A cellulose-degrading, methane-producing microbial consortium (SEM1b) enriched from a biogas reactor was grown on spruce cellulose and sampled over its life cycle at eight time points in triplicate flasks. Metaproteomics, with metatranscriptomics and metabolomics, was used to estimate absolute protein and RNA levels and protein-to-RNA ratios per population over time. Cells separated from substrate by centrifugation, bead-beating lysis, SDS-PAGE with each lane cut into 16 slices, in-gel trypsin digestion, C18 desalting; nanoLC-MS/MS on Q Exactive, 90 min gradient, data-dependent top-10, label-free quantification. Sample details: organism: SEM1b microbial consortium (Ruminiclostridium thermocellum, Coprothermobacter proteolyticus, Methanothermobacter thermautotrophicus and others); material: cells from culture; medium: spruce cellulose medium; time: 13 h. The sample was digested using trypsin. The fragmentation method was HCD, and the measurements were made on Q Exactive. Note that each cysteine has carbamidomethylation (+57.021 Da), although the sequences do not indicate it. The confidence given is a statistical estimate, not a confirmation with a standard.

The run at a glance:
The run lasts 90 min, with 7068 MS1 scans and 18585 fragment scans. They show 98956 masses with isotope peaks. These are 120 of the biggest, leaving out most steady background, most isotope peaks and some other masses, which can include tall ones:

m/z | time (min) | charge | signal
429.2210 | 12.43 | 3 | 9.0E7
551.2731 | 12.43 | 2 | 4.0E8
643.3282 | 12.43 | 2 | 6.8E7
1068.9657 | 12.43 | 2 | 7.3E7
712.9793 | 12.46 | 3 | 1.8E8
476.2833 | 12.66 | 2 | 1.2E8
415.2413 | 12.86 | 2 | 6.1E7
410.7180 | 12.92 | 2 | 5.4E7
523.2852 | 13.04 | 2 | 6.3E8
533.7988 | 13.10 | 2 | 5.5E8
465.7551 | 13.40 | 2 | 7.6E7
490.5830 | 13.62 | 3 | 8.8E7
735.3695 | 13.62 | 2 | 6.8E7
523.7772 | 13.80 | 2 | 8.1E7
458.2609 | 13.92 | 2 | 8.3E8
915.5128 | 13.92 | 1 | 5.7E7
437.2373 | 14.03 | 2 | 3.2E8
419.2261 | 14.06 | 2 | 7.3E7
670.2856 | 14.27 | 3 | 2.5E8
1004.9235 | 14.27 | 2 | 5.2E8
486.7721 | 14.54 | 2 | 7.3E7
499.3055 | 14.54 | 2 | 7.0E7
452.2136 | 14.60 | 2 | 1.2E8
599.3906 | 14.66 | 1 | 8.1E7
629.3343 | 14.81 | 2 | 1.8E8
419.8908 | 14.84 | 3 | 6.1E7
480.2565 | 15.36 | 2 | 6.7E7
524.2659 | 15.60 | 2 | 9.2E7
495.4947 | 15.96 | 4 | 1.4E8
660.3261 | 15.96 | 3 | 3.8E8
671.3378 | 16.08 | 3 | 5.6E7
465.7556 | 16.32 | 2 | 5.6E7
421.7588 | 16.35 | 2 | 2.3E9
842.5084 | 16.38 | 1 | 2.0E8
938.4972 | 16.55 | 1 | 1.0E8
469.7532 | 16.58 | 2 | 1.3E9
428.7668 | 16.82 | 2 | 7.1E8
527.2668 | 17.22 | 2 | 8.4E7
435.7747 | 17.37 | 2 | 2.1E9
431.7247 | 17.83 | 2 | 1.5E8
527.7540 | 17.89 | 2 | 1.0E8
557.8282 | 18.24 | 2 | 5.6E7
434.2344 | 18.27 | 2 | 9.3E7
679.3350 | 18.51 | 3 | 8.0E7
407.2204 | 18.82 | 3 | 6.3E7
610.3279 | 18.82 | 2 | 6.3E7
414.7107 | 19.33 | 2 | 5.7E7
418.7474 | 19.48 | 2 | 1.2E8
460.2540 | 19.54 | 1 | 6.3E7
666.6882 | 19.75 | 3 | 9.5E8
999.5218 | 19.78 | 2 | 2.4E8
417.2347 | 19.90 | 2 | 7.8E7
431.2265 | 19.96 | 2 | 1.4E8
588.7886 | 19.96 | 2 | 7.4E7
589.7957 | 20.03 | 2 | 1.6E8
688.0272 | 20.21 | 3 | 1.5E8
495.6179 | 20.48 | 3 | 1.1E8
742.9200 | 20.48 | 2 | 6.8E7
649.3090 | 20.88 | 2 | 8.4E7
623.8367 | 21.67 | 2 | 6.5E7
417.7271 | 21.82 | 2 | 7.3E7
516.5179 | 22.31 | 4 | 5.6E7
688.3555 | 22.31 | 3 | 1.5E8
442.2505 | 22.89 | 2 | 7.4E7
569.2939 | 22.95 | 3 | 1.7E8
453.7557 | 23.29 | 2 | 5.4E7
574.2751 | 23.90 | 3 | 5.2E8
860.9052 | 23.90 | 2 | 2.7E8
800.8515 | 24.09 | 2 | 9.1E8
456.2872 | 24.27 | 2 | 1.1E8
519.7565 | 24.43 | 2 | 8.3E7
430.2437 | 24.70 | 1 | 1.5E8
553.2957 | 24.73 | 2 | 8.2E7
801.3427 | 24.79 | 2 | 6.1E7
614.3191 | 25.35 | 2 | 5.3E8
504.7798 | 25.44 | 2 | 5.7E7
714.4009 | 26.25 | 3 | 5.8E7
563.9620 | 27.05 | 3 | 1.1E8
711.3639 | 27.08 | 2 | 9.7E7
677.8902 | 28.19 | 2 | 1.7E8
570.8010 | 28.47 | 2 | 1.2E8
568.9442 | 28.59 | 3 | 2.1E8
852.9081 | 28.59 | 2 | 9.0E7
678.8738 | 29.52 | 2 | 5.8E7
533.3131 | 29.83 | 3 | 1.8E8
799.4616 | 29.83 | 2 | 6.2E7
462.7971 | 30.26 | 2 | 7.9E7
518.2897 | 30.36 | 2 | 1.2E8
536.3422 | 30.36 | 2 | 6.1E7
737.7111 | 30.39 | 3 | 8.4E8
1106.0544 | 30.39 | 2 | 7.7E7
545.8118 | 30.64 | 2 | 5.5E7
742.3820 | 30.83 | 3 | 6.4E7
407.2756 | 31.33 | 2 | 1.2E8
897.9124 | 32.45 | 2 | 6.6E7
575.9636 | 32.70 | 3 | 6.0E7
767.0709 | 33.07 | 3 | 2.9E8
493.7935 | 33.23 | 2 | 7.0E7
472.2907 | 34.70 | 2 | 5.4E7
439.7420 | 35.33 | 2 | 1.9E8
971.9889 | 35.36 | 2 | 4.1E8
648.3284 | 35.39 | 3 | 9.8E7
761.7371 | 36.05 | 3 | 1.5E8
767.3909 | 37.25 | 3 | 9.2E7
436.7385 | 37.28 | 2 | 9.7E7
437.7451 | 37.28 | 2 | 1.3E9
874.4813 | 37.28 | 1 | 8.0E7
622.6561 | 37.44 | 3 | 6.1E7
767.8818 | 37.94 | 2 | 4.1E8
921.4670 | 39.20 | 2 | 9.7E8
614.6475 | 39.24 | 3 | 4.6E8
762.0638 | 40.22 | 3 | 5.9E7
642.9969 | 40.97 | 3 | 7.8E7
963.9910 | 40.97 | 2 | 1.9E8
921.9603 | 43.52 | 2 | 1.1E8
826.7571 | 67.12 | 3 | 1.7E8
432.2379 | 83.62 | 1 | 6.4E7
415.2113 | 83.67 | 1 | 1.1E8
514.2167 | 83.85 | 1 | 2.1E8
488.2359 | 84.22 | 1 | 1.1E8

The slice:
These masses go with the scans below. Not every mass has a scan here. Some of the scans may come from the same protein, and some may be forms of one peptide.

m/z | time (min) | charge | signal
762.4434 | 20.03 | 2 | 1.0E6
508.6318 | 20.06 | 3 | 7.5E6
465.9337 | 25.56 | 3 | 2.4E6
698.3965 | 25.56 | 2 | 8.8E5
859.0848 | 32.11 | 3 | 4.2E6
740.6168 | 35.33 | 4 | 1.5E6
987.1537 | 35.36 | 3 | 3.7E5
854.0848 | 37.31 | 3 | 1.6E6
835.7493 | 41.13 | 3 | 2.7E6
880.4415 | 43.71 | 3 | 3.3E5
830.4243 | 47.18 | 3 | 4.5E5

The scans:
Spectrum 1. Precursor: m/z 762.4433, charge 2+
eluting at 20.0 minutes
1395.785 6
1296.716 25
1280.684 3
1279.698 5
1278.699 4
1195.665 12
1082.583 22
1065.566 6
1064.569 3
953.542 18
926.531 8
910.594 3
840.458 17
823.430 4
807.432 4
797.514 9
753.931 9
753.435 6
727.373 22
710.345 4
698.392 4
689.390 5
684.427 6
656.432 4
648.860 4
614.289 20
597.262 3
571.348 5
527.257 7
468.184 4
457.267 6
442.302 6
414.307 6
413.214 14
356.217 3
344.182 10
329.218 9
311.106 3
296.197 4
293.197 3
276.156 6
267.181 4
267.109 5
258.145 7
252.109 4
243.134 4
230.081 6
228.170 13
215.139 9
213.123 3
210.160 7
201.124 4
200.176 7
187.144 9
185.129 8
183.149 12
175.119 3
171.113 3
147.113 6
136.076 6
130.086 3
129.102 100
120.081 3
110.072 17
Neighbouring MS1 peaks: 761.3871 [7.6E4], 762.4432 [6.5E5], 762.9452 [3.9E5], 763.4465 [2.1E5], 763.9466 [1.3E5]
Top candidate: KVTLELILSNHEK
Probability: 99%
Other possibilities: nothing close
From: Hydrogenase, Fe-only (Cthe_0342, A3DCA1, Acetivibrio thermocellus)
Ion assignments: 110.072 -> imm. H, 129.102 -> y1-H2O, 130.086 -> y1-NH3, 147.113 -> y1, 187.144 -> int(TL-CO), 200.176 -> a2, 201.124 -> int(VT), 210.160 -> b2-H2O, 215.139 -> int(TL), 228.170 -> b2, 243.134 -> int(LE), 252.109 -> int(NH), 258.145 -> y2-H2O, 267.109 -> int(HE), 276.156 -> y2, 329.218 -> b3, 344.182 -> int(TLE), 356.217 -> int(LEL), 413.214 -> y3, 414.307 -> a4, 442.302 -> b4, 457.267 -> int(TLEL), 468.184 -> int(SNHE), 527.257 -> y4, 571.348 -> b5, 597.262 -> y5-NH3, 614.289 -> y5, 648.860 -> y11++, 656.432 -> a6, 684.427 -> b6, 689.390 -> b12++, 698.392 -> y12++, 710.345 -> y6-NH3, 727.373 -> y6, 753.435 -> prec-H2O++, 753.931 -> prec-NH3++, 797.514 -> b7, 823.430 -> y7-NH3, 840.458 -> y7, 910.594 -> b8, 953.542 -> y8, 1064.569 -> y9-H2O, 1065.566 -> y9-NH3, 1082.583 -> y9, 1195.665 -> y10, 1278.699 -> y11-H2O, 1279.698 -> y11-NH3, 1296.716 -> y11, 1395.785 -> y12

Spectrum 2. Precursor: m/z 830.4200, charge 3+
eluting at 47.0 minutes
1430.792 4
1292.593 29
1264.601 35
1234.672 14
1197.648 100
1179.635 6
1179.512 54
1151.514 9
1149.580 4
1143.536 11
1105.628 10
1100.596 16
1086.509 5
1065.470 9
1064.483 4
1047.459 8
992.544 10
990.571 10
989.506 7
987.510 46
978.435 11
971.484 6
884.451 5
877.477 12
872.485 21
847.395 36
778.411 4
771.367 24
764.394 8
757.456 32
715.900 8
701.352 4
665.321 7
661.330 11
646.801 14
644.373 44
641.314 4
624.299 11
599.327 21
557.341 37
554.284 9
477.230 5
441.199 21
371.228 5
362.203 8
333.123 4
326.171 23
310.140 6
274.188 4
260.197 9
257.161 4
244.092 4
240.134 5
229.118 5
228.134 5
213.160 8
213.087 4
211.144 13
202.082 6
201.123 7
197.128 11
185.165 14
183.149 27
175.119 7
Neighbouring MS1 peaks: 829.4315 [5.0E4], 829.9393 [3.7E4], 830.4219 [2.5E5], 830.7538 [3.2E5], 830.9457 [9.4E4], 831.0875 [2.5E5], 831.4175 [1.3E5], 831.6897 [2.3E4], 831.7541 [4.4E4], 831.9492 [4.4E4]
Top candidate: DIRFEGEMSNLPIDDLSPSVVR
Probability: 99%
Other possibilities: nothing close
From: Hydrogenase, Fe-only (Cthe_0342, A3DCA1, Acetivibrio thermocellus)
Ion assignments: 175.119 -> y1, 183.149 -> int(LP-CO), 201.123 -> a2, 202.082 -> int(SN), 211.144 -> int(LP), 228.134 -> int(NL), 229.118 -> b2, 257.161 -> y2-NH3, 274.188 -> y2, 326.171 -> int(PID), 333.123 -> int(MSN), 441.199 -> int(PIDD), 554.284 -> int(PIDDL), 557.341 -> y5, 599.327 -> y11++, 641.314 -> int(PIDDLS), 644.373 -> y6, 646.801 -> b11++, 661.330 -> b5, 757.456 -> y7, 847.395 -> b7, 872.485 -> y8, 978.435 -> b8, 987.510 -> y9, 1047.459 -> b9-H2O, 1065.470 -> b9, 1100.596 -> y10, 1151.514 -> a10, 1179.512 -> b10, 1179.635 -> y11-H2O, 1197.648 -> y11, 1264.601 -> a11, 1292.593 -> b11

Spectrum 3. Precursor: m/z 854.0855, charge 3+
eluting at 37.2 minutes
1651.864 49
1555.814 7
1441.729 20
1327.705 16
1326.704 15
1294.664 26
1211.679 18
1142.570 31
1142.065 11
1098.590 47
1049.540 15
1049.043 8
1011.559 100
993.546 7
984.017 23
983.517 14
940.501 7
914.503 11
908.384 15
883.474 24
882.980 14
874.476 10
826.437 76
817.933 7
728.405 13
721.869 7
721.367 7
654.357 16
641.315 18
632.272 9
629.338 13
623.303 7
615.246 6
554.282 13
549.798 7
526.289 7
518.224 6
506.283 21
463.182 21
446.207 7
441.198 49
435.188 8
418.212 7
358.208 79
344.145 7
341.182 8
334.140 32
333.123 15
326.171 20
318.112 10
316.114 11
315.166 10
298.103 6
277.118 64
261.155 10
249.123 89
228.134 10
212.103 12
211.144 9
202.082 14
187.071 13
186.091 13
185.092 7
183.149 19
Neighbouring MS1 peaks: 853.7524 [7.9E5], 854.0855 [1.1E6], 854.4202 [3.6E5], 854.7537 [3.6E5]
Top candidate: FEGEMSNLPIDDLSPSVVRDPNK as its M+1 isotope
Probability: 98%
Other possibilities: nothing close
From: Hydrogenase, Fe-only (Cthe_0342, A3DCA1, Acetivibrio thermocellus)
Ion assignments: 183.149 -> int(LP-CO), 185.092 -> int(SP), 187.071 -> int(EG), 202.082 -> int(SN), 211.144 -> int(LP), 212.103 -> int(PN), 228.134 -> int(NL), 249.123 -> a2, 261.155 -> y2, 277.118 -> b2, 298.103 -> int(EGE-H2O), 315.166 -> int(SNL), 316.114 -> int(EGE), 318.112 -> int(GEM), 326.171 -> int(PID), 333.123 -> int(MSN), 334.140 -> b3, 341.182 -> y3-NH3, 344.145 -> int(IDD), 358.208 -> y3, 435.188 -> a4, 441.198 -> int(PIDD), 446.207 -> int(MSNL), 463.182 -> b4, 506.283 -> y9++, 549.798 -> y10++, 554.282 -> int(PIDDL), 629.338 -> y5, 641.315 -> int(PIDDLS), 654.357 -> int(PSVVRD), 721.367 -> y13++, 721.869 -> y13++ iso1, 728.405 -> y6, 826.437 -> y15++, 882.980 -> y16++, 883.474 -> y16++ iso1, 908.384 -> b8, 914.503 -> y8, 983.517 -> y18++, 984.017 -> y18++ iso1, 993.546 -> y9-H2O, 1011.559 -> y9, 1049.043 -> y19++, 1049.540 -> y19++ iso1, 1098.590 -> y10, 1142.065 -> y21++, 1142.570 -> y21++ iso1, 1211.679 -> y11, 1326.704 -> y12, 1327.705 -> y12 iso1, 1441.729 -> y13, 1651.864 -> y15

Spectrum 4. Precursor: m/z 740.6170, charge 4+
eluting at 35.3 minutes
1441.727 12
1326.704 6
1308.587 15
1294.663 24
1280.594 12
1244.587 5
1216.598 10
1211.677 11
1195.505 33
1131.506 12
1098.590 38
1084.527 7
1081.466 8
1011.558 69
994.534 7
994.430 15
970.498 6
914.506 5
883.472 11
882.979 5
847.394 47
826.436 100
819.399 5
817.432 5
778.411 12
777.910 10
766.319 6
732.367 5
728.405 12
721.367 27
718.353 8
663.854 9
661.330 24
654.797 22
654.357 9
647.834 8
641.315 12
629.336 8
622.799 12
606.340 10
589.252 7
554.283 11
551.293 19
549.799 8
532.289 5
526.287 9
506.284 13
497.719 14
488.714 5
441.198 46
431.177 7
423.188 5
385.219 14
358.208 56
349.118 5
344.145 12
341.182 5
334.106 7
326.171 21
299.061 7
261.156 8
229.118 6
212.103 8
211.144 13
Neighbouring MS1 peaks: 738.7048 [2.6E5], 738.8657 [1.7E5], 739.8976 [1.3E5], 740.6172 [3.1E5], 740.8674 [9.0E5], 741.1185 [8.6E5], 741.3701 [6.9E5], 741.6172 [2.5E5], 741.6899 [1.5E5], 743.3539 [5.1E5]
Against scan 2, this peptide measures about 470.20 Da heavier. Recurring here: that scan's b2, b5 and b7.
Top candidate: DIRFEGEM(ox)SNLPIDDLSPSVVRDPNK
Probability: 99%
Other possibilities: nothing close
From: Hydrogenase, Fe-only (Cthe_0342, A3DCA1, Acetivibrio thermocellus)
Ion assignments: 211.144 -> int(LP), 212.103 -> int(PN), 229.118 -> b2, 261.156 -> y2, 326.171 -> int(PID), 334.106 -> int(GEM(ox)), 341.182 -> y3-NH3, 344.145 -> int(IDD), 349.118 -> int(M(ox)SN), 358.208 -> y3, 385.219 -> b3, 431.177 -> int(DDLS), 441.198 -> int(PIDD), 488.714 -> b8-H2O++, 497.719 -> b8++, 506.284 -> y9++, 532.289 -> b4, 549.799 -> y10++, 551.293 -> y15+++, 554.283 -> int(PIDDL), 589.252 -> b10-H2O++, 606.340 -> y11++, 629.336 -> y5, 641.315 -> int(PIDDLS), 654.357 -> int(PSVVRD), 654.797 -> b11++, 661.330 -> b5, 663.854 -> y12++, 718.353 -> b6, 721.367 -> y13++, 728.405 -> y6, 777.910 -> y14++, 778.411 -> y14++ iso1, 817.432 -> y15-H2O++, 819.399 -> a7, 826.436 -> y15++, 847.394 -> b7, 882.979 -> y16++, 914.506 -> y8, 994.430 -> b8, 994.534 -> y9-NH3, 1011.558 -> y9, 1081.466 -> b9, 1098.590 -> y10, 1131.506 -> b10-CH4SO, 1195.505 -> b10, 1211.677 -> y11, 1244.587 -> b11-CH4SO, 1280.594 -> a11, 1308.587 -> b11, 1326.704 -> y12, 1441.727 -> y13

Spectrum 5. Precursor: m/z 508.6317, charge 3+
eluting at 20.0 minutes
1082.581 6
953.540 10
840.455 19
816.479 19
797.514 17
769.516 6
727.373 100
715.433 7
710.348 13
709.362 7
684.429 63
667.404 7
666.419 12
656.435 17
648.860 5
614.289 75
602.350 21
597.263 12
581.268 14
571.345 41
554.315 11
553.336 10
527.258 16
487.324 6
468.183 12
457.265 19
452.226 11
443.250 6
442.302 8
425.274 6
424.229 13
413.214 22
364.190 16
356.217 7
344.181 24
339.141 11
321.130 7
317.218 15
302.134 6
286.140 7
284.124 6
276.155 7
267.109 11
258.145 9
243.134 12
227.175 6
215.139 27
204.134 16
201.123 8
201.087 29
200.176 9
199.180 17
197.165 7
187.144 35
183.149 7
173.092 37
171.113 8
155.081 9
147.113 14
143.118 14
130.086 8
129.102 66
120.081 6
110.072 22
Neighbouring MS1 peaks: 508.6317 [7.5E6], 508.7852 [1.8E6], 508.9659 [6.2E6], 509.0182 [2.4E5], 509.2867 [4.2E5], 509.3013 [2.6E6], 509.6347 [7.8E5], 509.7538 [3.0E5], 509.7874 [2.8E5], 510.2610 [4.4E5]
Same neutral mass as scan 1, at another charge and at about the same time. The peaks in common include scan 1's y3, y4, y5, y6, y7, y8, y9 and y11++.
Top candidate: KVTLELILSNHEK
Probability: 99%
Other possibilities: nothing close
From: Hydrogenase, Fe-only (Cthe_0342, A3DCA1, Acetivibrio thermocellus)
Ion assignments: 110.072 -> imm. H, 129.102 -> y1-H2O, 130.086 -> y1-NH3, 147.113 -> y1, 187.144 -> int(TL-CO), 199.180 -> int(LI-CO), 200.176 -> a2, 201.123 -> int(VT), 215.139 -> int(TL), 227.175 -> int(LI), 243.134 -> int(LE), 258.145 -> y2-H2O, 267.109 -> int(HE), 276.155 -> y2, 321.130 -> int(SNH-H2O), 339.141 -> int(SNH), 344.181 -> int(TLE), 356.217 -> int(LEL), 364.190 -> y6++, 413.214 -> y3, 425.274 -> b4-NH3, 442.302 -> b4, 443.250 -> int(VTLE), 452.226 -> int(LSNH), 457.265 -> int(TLEL), 468.183 -> int(SNHE), 527.258 -> y4, 553.336 -> b5-H2O, 554.315 -> b5-NH3, 571.345 -> b5, 597.263 -> y5-NH3, 614.289 -> y5, 648.860 -> y11++, 656.435 -> a6, 666.419 -> b6-H2O, 667.404 -> b6-NH3, 684.429 -> b6, 709.362 -> y6-H2O, 710.348 -> y6-NH3, 727.373 -> y6, 769.516 -> a7, 797.514 -> b7, 840.455 -> y7, 953.540 -> y8, 1082.581 -> y9

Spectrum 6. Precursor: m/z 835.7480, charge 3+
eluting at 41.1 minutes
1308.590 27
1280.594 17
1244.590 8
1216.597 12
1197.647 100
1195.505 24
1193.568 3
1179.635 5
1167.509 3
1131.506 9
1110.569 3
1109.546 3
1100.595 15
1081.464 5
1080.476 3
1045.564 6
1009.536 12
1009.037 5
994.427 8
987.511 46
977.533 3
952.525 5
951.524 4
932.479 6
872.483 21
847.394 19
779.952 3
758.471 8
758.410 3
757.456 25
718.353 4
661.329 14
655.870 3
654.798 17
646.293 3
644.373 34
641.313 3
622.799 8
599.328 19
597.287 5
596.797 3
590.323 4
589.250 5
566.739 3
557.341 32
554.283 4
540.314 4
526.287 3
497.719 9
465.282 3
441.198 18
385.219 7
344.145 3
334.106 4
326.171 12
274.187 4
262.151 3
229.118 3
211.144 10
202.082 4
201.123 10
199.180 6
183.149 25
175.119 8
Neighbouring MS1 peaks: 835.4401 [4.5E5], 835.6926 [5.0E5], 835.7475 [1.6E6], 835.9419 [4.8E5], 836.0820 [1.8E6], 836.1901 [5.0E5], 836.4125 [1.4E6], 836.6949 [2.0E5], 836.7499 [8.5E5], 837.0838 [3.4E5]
Compared with scan 2, the neutral mass is about 15.98 Da heavier. The peaks in common include scan 2's y5, y6, y7, y8, y9, y10, y11 and y11++. Shifted by that mass, divided by the ion's charge: scan 2's b8 to 994.427, b9 to 1081.464, b10 to 1195.505, b11 to 1308.590, b11++ to 654.798.
Top candidate: DIRFEGEM(ox)SNLPIDDLSPSVVR
Probability: 99%
Other possibilities: nothing close
From: Hydrogenase, Fe-only (Cthe_0342, A3DCA1, Acetivibrio thermocellus)
Ion assignments: 175.119 -> y1, 183.149 -> int(LP-CO), 201.123 -> a2, 202.082 -> int(SN), 211.144 -> int(LP), 229.118 -> b2, 274.187 -> y2, 326.171 -> int(PID), 334.106 -> int(GEM(ox)), 344.145 -> int(IDD), 385.219 -> b3, 441.198 -> int(PIDD), 497.719 -> b8++, 540.314 -> y5-NH3, 554.283 -> int(PIDDL), 557.341 -> y5, 589.250 -> b10-H2O++, 590.323 -> y11-H2O++, 599.328 -> y11++, 641.313 -> int(PIDDLS), 644.373 -> y6, 654.798 -> b11++, 655.870 -> y12++, 661.329 -> b5, 718.353 -> b6, 757.456 -> y7, 847.394 -> b7, 872.483 -> y8, 987.511 -> y9, 994.427 -> b8, 1081.464 -> b9, 1100.595 -> y10, 1131.506 -> b10-CH4SO, 1167.509 -> a10, 1179.635 -> y11-H2O, 1195.505 -> b10, 1197.647 -> y11, 1244.590 -> b11-CH4SO, 1280.594 -> a11, 1308.590 -> b11

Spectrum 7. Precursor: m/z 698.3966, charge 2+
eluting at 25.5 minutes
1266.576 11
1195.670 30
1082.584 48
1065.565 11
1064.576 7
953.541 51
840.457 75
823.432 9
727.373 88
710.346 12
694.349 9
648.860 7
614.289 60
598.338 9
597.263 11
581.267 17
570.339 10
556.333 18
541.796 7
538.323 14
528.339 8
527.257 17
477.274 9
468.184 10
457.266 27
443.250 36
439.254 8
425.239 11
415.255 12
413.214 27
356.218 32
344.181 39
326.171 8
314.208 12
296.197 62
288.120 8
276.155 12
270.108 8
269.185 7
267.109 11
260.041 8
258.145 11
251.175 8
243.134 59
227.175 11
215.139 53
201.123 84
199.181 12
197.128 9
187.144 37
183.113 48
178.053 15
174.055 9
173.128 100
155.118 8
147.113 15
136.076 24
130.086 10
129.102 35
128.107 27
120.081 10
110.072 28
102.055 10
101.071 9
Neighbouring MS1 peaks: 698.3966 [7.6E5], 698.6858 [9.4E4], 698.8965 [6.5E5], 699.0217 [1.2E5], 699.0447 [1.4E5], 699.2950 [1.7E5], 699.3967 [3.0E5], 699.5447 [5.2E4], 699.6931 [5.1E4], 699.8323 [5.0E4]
Against scan 1, the neutral mass is about 128.09 Da lighter. Recurring here: scan 1's y4, y5, y6, y7, y8, y9, y10 and y11++. Moved by the same mass: that scan's b3 to 201.123 (b2 here), b4 to 314.208 (b3 here), b5 to 443.250 (b4 here), b6 to 556.333 (b5 here).
Top candidate: VTLELILSNHEK
Probability: 99%
Other possibilities: nothing close
From: Hydrogenase, Fe-only (Cthe_0342, A3DCA1, Acetivibrio thermocellus)
Ion assignments: 102.055 -> imm. E, 110.072 -> imm. H, 129.102 -> y1-H2O, 130.086 -> y1-NH3, 147.113 -> y1, 173.128 -> a2, 183.113 -> b2-H2O, 187.144 -> int(TL-CO), 197.128 -> int(TL-H2O), 199.181 -> int(LI-CO), 201.123 -> b2, 215.139 -> int(TL), 227.175 -> int(LI), 243.134 -> int(LE), 258.145 -> y2-H2O, 267.109 -> int(HE), 276.155 -> y2, 296.197 -> b3-H2O, 314.208 -> b3, 326.171 -> int(TLE-H2O), 344.181 -> int(TLE), 356.218 -> int(LEL), 413.214 -> y3, 415.255 -> a4, 425.239 -> b4-H2O, 443.250 -> b4, 457.266 -> int(TLEL), 468.184 -> int(SNHE), 477.274 -> y8++, 527.257 -> y4, 528.339 -> a5, 538.323 -> b5-H2O, 541.796 -> y9++, 556.333 -> b5, 597.263 -> y5-NH3, 598.338 -> y10++, 614.289 -> y5, 648.860 -> y11++, 710.346 -> y6-NH3, 727.373 -> y6, 823.432 -> y7-NH3, 840.457 -> y7, 953.541 -> y8, 1064.576 -> y9-H2O, 1065.565 -> y9-NH3, 1082.584 -> y9, 1195.670 -> y10

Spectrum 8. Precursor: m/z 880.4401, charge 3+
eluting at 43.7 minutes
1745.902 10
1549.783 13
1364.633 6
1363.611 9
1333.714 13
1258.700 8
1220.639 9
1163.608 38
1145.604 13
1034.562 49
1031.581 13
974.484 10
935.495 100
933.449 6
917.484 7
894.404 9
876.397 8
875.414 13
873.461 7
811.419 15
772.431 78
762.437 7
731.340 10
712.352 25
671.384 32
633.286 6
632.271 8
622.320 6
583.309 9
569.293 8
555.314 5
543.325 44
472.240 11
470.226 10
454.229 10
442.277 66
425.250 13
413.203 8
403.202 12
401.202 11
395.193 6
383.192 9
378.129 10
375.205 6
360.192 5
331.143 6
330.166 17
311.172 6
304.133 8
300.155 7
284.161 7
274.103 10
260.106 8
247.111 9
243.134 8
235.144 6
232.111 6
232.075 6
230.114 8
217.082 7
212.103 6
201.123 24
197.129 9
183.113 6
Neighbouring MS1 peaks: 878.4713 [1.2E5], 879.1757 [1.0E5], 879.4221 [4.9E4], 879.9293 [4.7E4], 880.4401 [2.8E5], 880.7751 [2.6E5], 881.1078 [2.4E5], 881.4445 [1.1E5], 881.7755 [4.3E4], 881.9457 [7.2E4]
Top candidate: SLQ(deam)AACVYPVSEGLEVYTQTPAVR
Probability: 99%
Other possibilities: nothing close
From: Hydrogenase, Fe-only (Cthe_0342, A3DCA1, Acetivibrio thermocellus)
Ion assignments: 183.113 -> b2-H2O, 197.129 -> int(PV), 201.123 -> b2, 212.103 -> int(TQ-H2O), 217.082 -> int(SE), 230.114 -> int(TQ), 232.075 -> int(AC), 232.111 -> int(CV-CO), 243.134 -> int(LQ(deam)), 260.106 -> int(CV), 274.103 -> int(SEG), 284.161 -> int(PVS), 300.155 -> int(EGL), 330.166 -> b3, 331.143 -> int(ACV), 360.192 -> int(VYP), 383.192 -> b4-H2O, 401.202 -> b4, 413.203 -> int(PVSE), 425.250 -> y4-NH3, 442.277 -> y4, 454.229 -> b5-H2O, 470.226 -> int(PVSEG), 472.240 -> b5, 543.325 -> y5, 583.309 -> int(PVSEGL), 632.271 -> b6, 671.384 -> y6, 731.340 -> b7, 772.431 -> y7, 873.461 -> y16++, 876.397 -> b8-H2O, 894.404 -> b8, 917.484 -> y8-H2O, 935.495 -> y8, 1034.562 -> y9, 1145.604 -> y10-H2O, 1163.608 -> y10, 1333.714 -> y12, 1363.611 -> b13, 1549.783 -> y14, 1745.902 -> y16

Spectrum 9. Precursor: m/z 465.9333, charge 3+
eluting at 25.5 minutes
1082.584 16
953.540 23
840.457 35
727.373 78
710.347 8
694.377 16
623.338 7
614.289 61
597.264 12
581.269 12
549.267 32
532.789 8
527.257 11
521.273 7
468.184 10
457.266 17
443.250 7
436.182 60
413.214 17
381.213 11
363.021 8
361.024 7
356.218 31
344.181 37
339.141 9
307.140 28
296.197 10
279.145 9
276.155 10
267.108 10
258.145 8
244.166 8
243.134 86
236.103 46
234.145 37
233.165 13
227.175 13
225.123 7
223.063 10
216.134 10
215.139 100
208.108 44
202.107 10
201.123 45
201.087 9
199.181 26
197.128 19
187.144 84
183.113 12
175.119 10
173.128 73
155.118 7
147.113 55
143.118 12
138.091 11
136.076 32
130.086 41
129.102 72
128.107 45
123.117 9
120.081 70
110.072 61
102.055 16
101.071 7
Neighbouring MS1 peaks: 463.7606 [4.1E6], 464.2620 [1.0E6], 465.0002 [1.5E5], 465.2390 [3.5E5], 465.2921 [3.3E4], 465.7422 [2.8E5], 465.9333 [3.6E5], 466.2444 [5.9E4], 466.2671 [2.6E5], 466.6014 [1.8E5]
Same neutral mass as scan 7, at another charge and at about the same time. Shared peaks include that scan's y2, y3, y4, y5, y6, y7, y8 and y9.
Top candidate: VTLELILSNHEK
Probability: 99%
Other possibilities: nothing close
From: Hydrogenase, Fe-only (Cthe_0342, A3DCA1, Acetivibrio thermocellus)
Ion assignments: 102.055 -> imm. E, 110.072 -> imm. H, 129.102 -> y1-H2O, 130.086 -> y1-NH3, 147.113 -> y1, 173.128 -> a2, 183.113 -> b2-H2O, 201.123 -> b2, 258.145 -> y2-H2O, 276.155 -> y2, 296.197 -> b3-H2O, 339.141 -> int(SNH), 344.181 -> int(TLE), 356.218 -> int(LEL), 413.214 -> y3, 443.250 -> b4, 457.266 -> int(TLEL), 468.184 -> int(SNHE), 527.257 -> y4, 532.789 -> y9-H2O++, 597.264 -> y5-NH3, 614.289 -> y5, 710.347 -> y6-NH3, 727.373 -> y6, 840.457 -> y7, 953.540 -> y8, 1082.584 -> y9

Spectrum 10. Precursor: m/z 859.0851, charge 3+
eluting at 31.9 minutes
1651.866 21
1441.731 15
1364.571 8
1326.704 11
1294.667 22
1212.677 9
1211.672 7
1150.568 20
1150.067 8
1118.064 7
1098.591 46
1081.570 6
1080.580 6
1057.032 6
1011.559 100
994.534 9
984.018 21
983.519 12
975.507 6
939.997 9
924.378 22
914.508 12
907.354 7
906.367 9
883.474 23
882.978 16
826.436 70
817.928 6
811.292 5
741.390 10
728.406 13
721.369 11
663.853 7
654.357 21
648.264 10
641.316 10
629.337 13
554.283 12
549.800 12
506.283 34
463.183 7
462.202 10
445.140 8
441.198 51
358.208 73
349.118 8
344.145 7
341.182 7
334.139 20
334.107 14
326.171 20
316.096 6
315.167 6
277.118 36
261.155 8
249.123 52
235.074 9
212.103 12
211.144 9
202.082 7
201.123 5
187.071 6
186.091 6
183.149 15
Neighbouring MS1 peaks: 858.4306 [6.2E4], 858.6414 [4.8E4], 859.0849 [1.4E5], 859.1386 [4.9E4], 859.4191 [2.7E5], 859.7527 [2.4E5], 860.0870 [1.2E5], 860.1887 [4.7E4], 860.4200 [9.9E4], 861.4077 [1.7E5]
Against scan 4, this peptide measures about 384.21 Da lighter. Shared peaks include that scan's y10++, y11, y12, y12++, y13, y13++, y15++ and y16++. Shifted by that mass: scan 4's b5 to 277.118 (b2 here), b6 to 334.139 (b3 here), b7 to 463.183 (b4 here), b10 to 811.292 (b7 here), b11 to 924.378 (b8 here).
Top candidate: FEGEM(ox)SNLPIDDLSPSVVRDPNK
Probability: 99%
Other possibilities: nothing close
From: Hydrogenase, Fe-only (Cthe_0342, A3DCA1, Acetivibrio thermocellus)
Ion assignments: 183.149 -> int(LP-CO), 187.071 -> int(EG), 201.123 -> int(LS), 202.082 -> int(SN), 211.144 -> int(LP), 212.103 -> int(PN), 235.074 -> int(M(ox)S), 249.123 -> a2, 261.155 -> y2, 277.118 -> b2, 315.167 -> int(SNL), 316.096 -> int(GEM(ox)-H2O), 326.171 -> int(PID), 334.107 -> int(GEM(ox)), 334.139 -> b3, 341.182 -> y3-NH3, 344.145 -> int(IDD), 349.118 -> int(M(ox)SN), 358.208 -> y3, 441.198 -> int(PIDD), 462.202 -> int(M(ox)SNL), 463.183 -> b4, 506.283 -> y9++, 549.800 -> y10++, 554.283 -> int(PIDDL), 629.337 -> y5, 641.316 -> int(PIDDLS), 654.357 -> int(PSVVRD), 663.853 -> y12++, 721.369 -> y13++, 728.406 -> y6, 811.292 -> b7, 817.928 -> y15-NH3++, 826.436 -> y15++, 882.978 -> y16++, 883.474 -> y16++ iso1, 906.367 -> b8-H2O, 907.354 -> b8-NH3, 914.508 -> y8, 924.378 -> b8, 939.997 -> y17++, 983.519 -> y18++, 984.018 -> y18++ iso1, 994.534 -> y9-NH3, 1011.559 -> y9, 1057.032 -> y19++, 1080.580 -> y10-H2O, 1081.570 -> y10-NH3, 1098.591 -> y10, 1118.064 -> y21-CH4SO++, 1150.067 -> y21++, 1150.568 -> y21++ iso1, 1211.672 -> y11, 1212.677 -> y11 iso1, 1326.704 -> y12, 1364.571 -> b12, 1441.731 -> y13, 1651.866 -> y15

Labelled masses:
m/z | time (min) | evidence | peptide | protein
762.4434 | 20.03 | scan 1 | KVTLELILSNHEK | Hydrogenase, Fe-only (A3DCA1)
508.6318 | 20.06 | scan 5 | KVTLELILSNHEK | Hydrogenase, Fe-only (A3DCA1)
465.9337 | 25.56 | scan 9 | VTLELILSNHEK | Hydrogenase, Fe-only (A3DCA1)
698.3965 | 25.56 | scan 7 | VTLELILSNHEK | Hydrogenase, Fe-only (A3DCA1)
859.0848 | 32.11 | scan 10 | FEGEM(ox)SNLPIDDLSPSVVRDPNK | Hydrogenase, Fe-only (A3DCA1)
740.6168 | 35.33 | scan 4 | DIRFEGEM(ox)SNLPIDDLSPSVVRDPNK | Hydrogenase, Fe-only (A3DCA1)
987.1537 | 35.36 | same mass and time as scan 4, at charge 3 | DIRFEGEM(ox)SNLPIDDLSPSVVRDPNK | Hydrogenase, Fe-only (A3DCA1)
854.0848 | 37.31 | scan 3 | FEGEMSNLPIDDLSPSVVRDPNK as its M+1 isotope | Hydrogenase, Fe-only (A3DCA1)
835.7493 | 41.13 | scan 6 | DIRFEGEM(ox)SNLPIDDLSPSVVR | Hydrogenase, Fe-only (A3DCA1)
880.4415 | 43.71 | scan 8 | SLQ(deam)AACVYPVSEGLEVYTQTPAVR | Hydrogenase, Fe-only (A3DCA1)
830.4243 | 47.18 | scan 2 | DIRFEGEMSNLPIDDLSPSVVR | Hydrogenase, Fe-only (A3DCA1)

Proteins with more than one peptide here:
- Scans 1, 2, 3, 4, 5, 6, 7, 8, 9 and 10: 6 peptides of Hydrogenase, Fe-only (Cthe_0342, A3DCA1, Acetivibrio thermocellus). These scans cover residues 59-82, 86-98 and 122-147 of its 582 residues.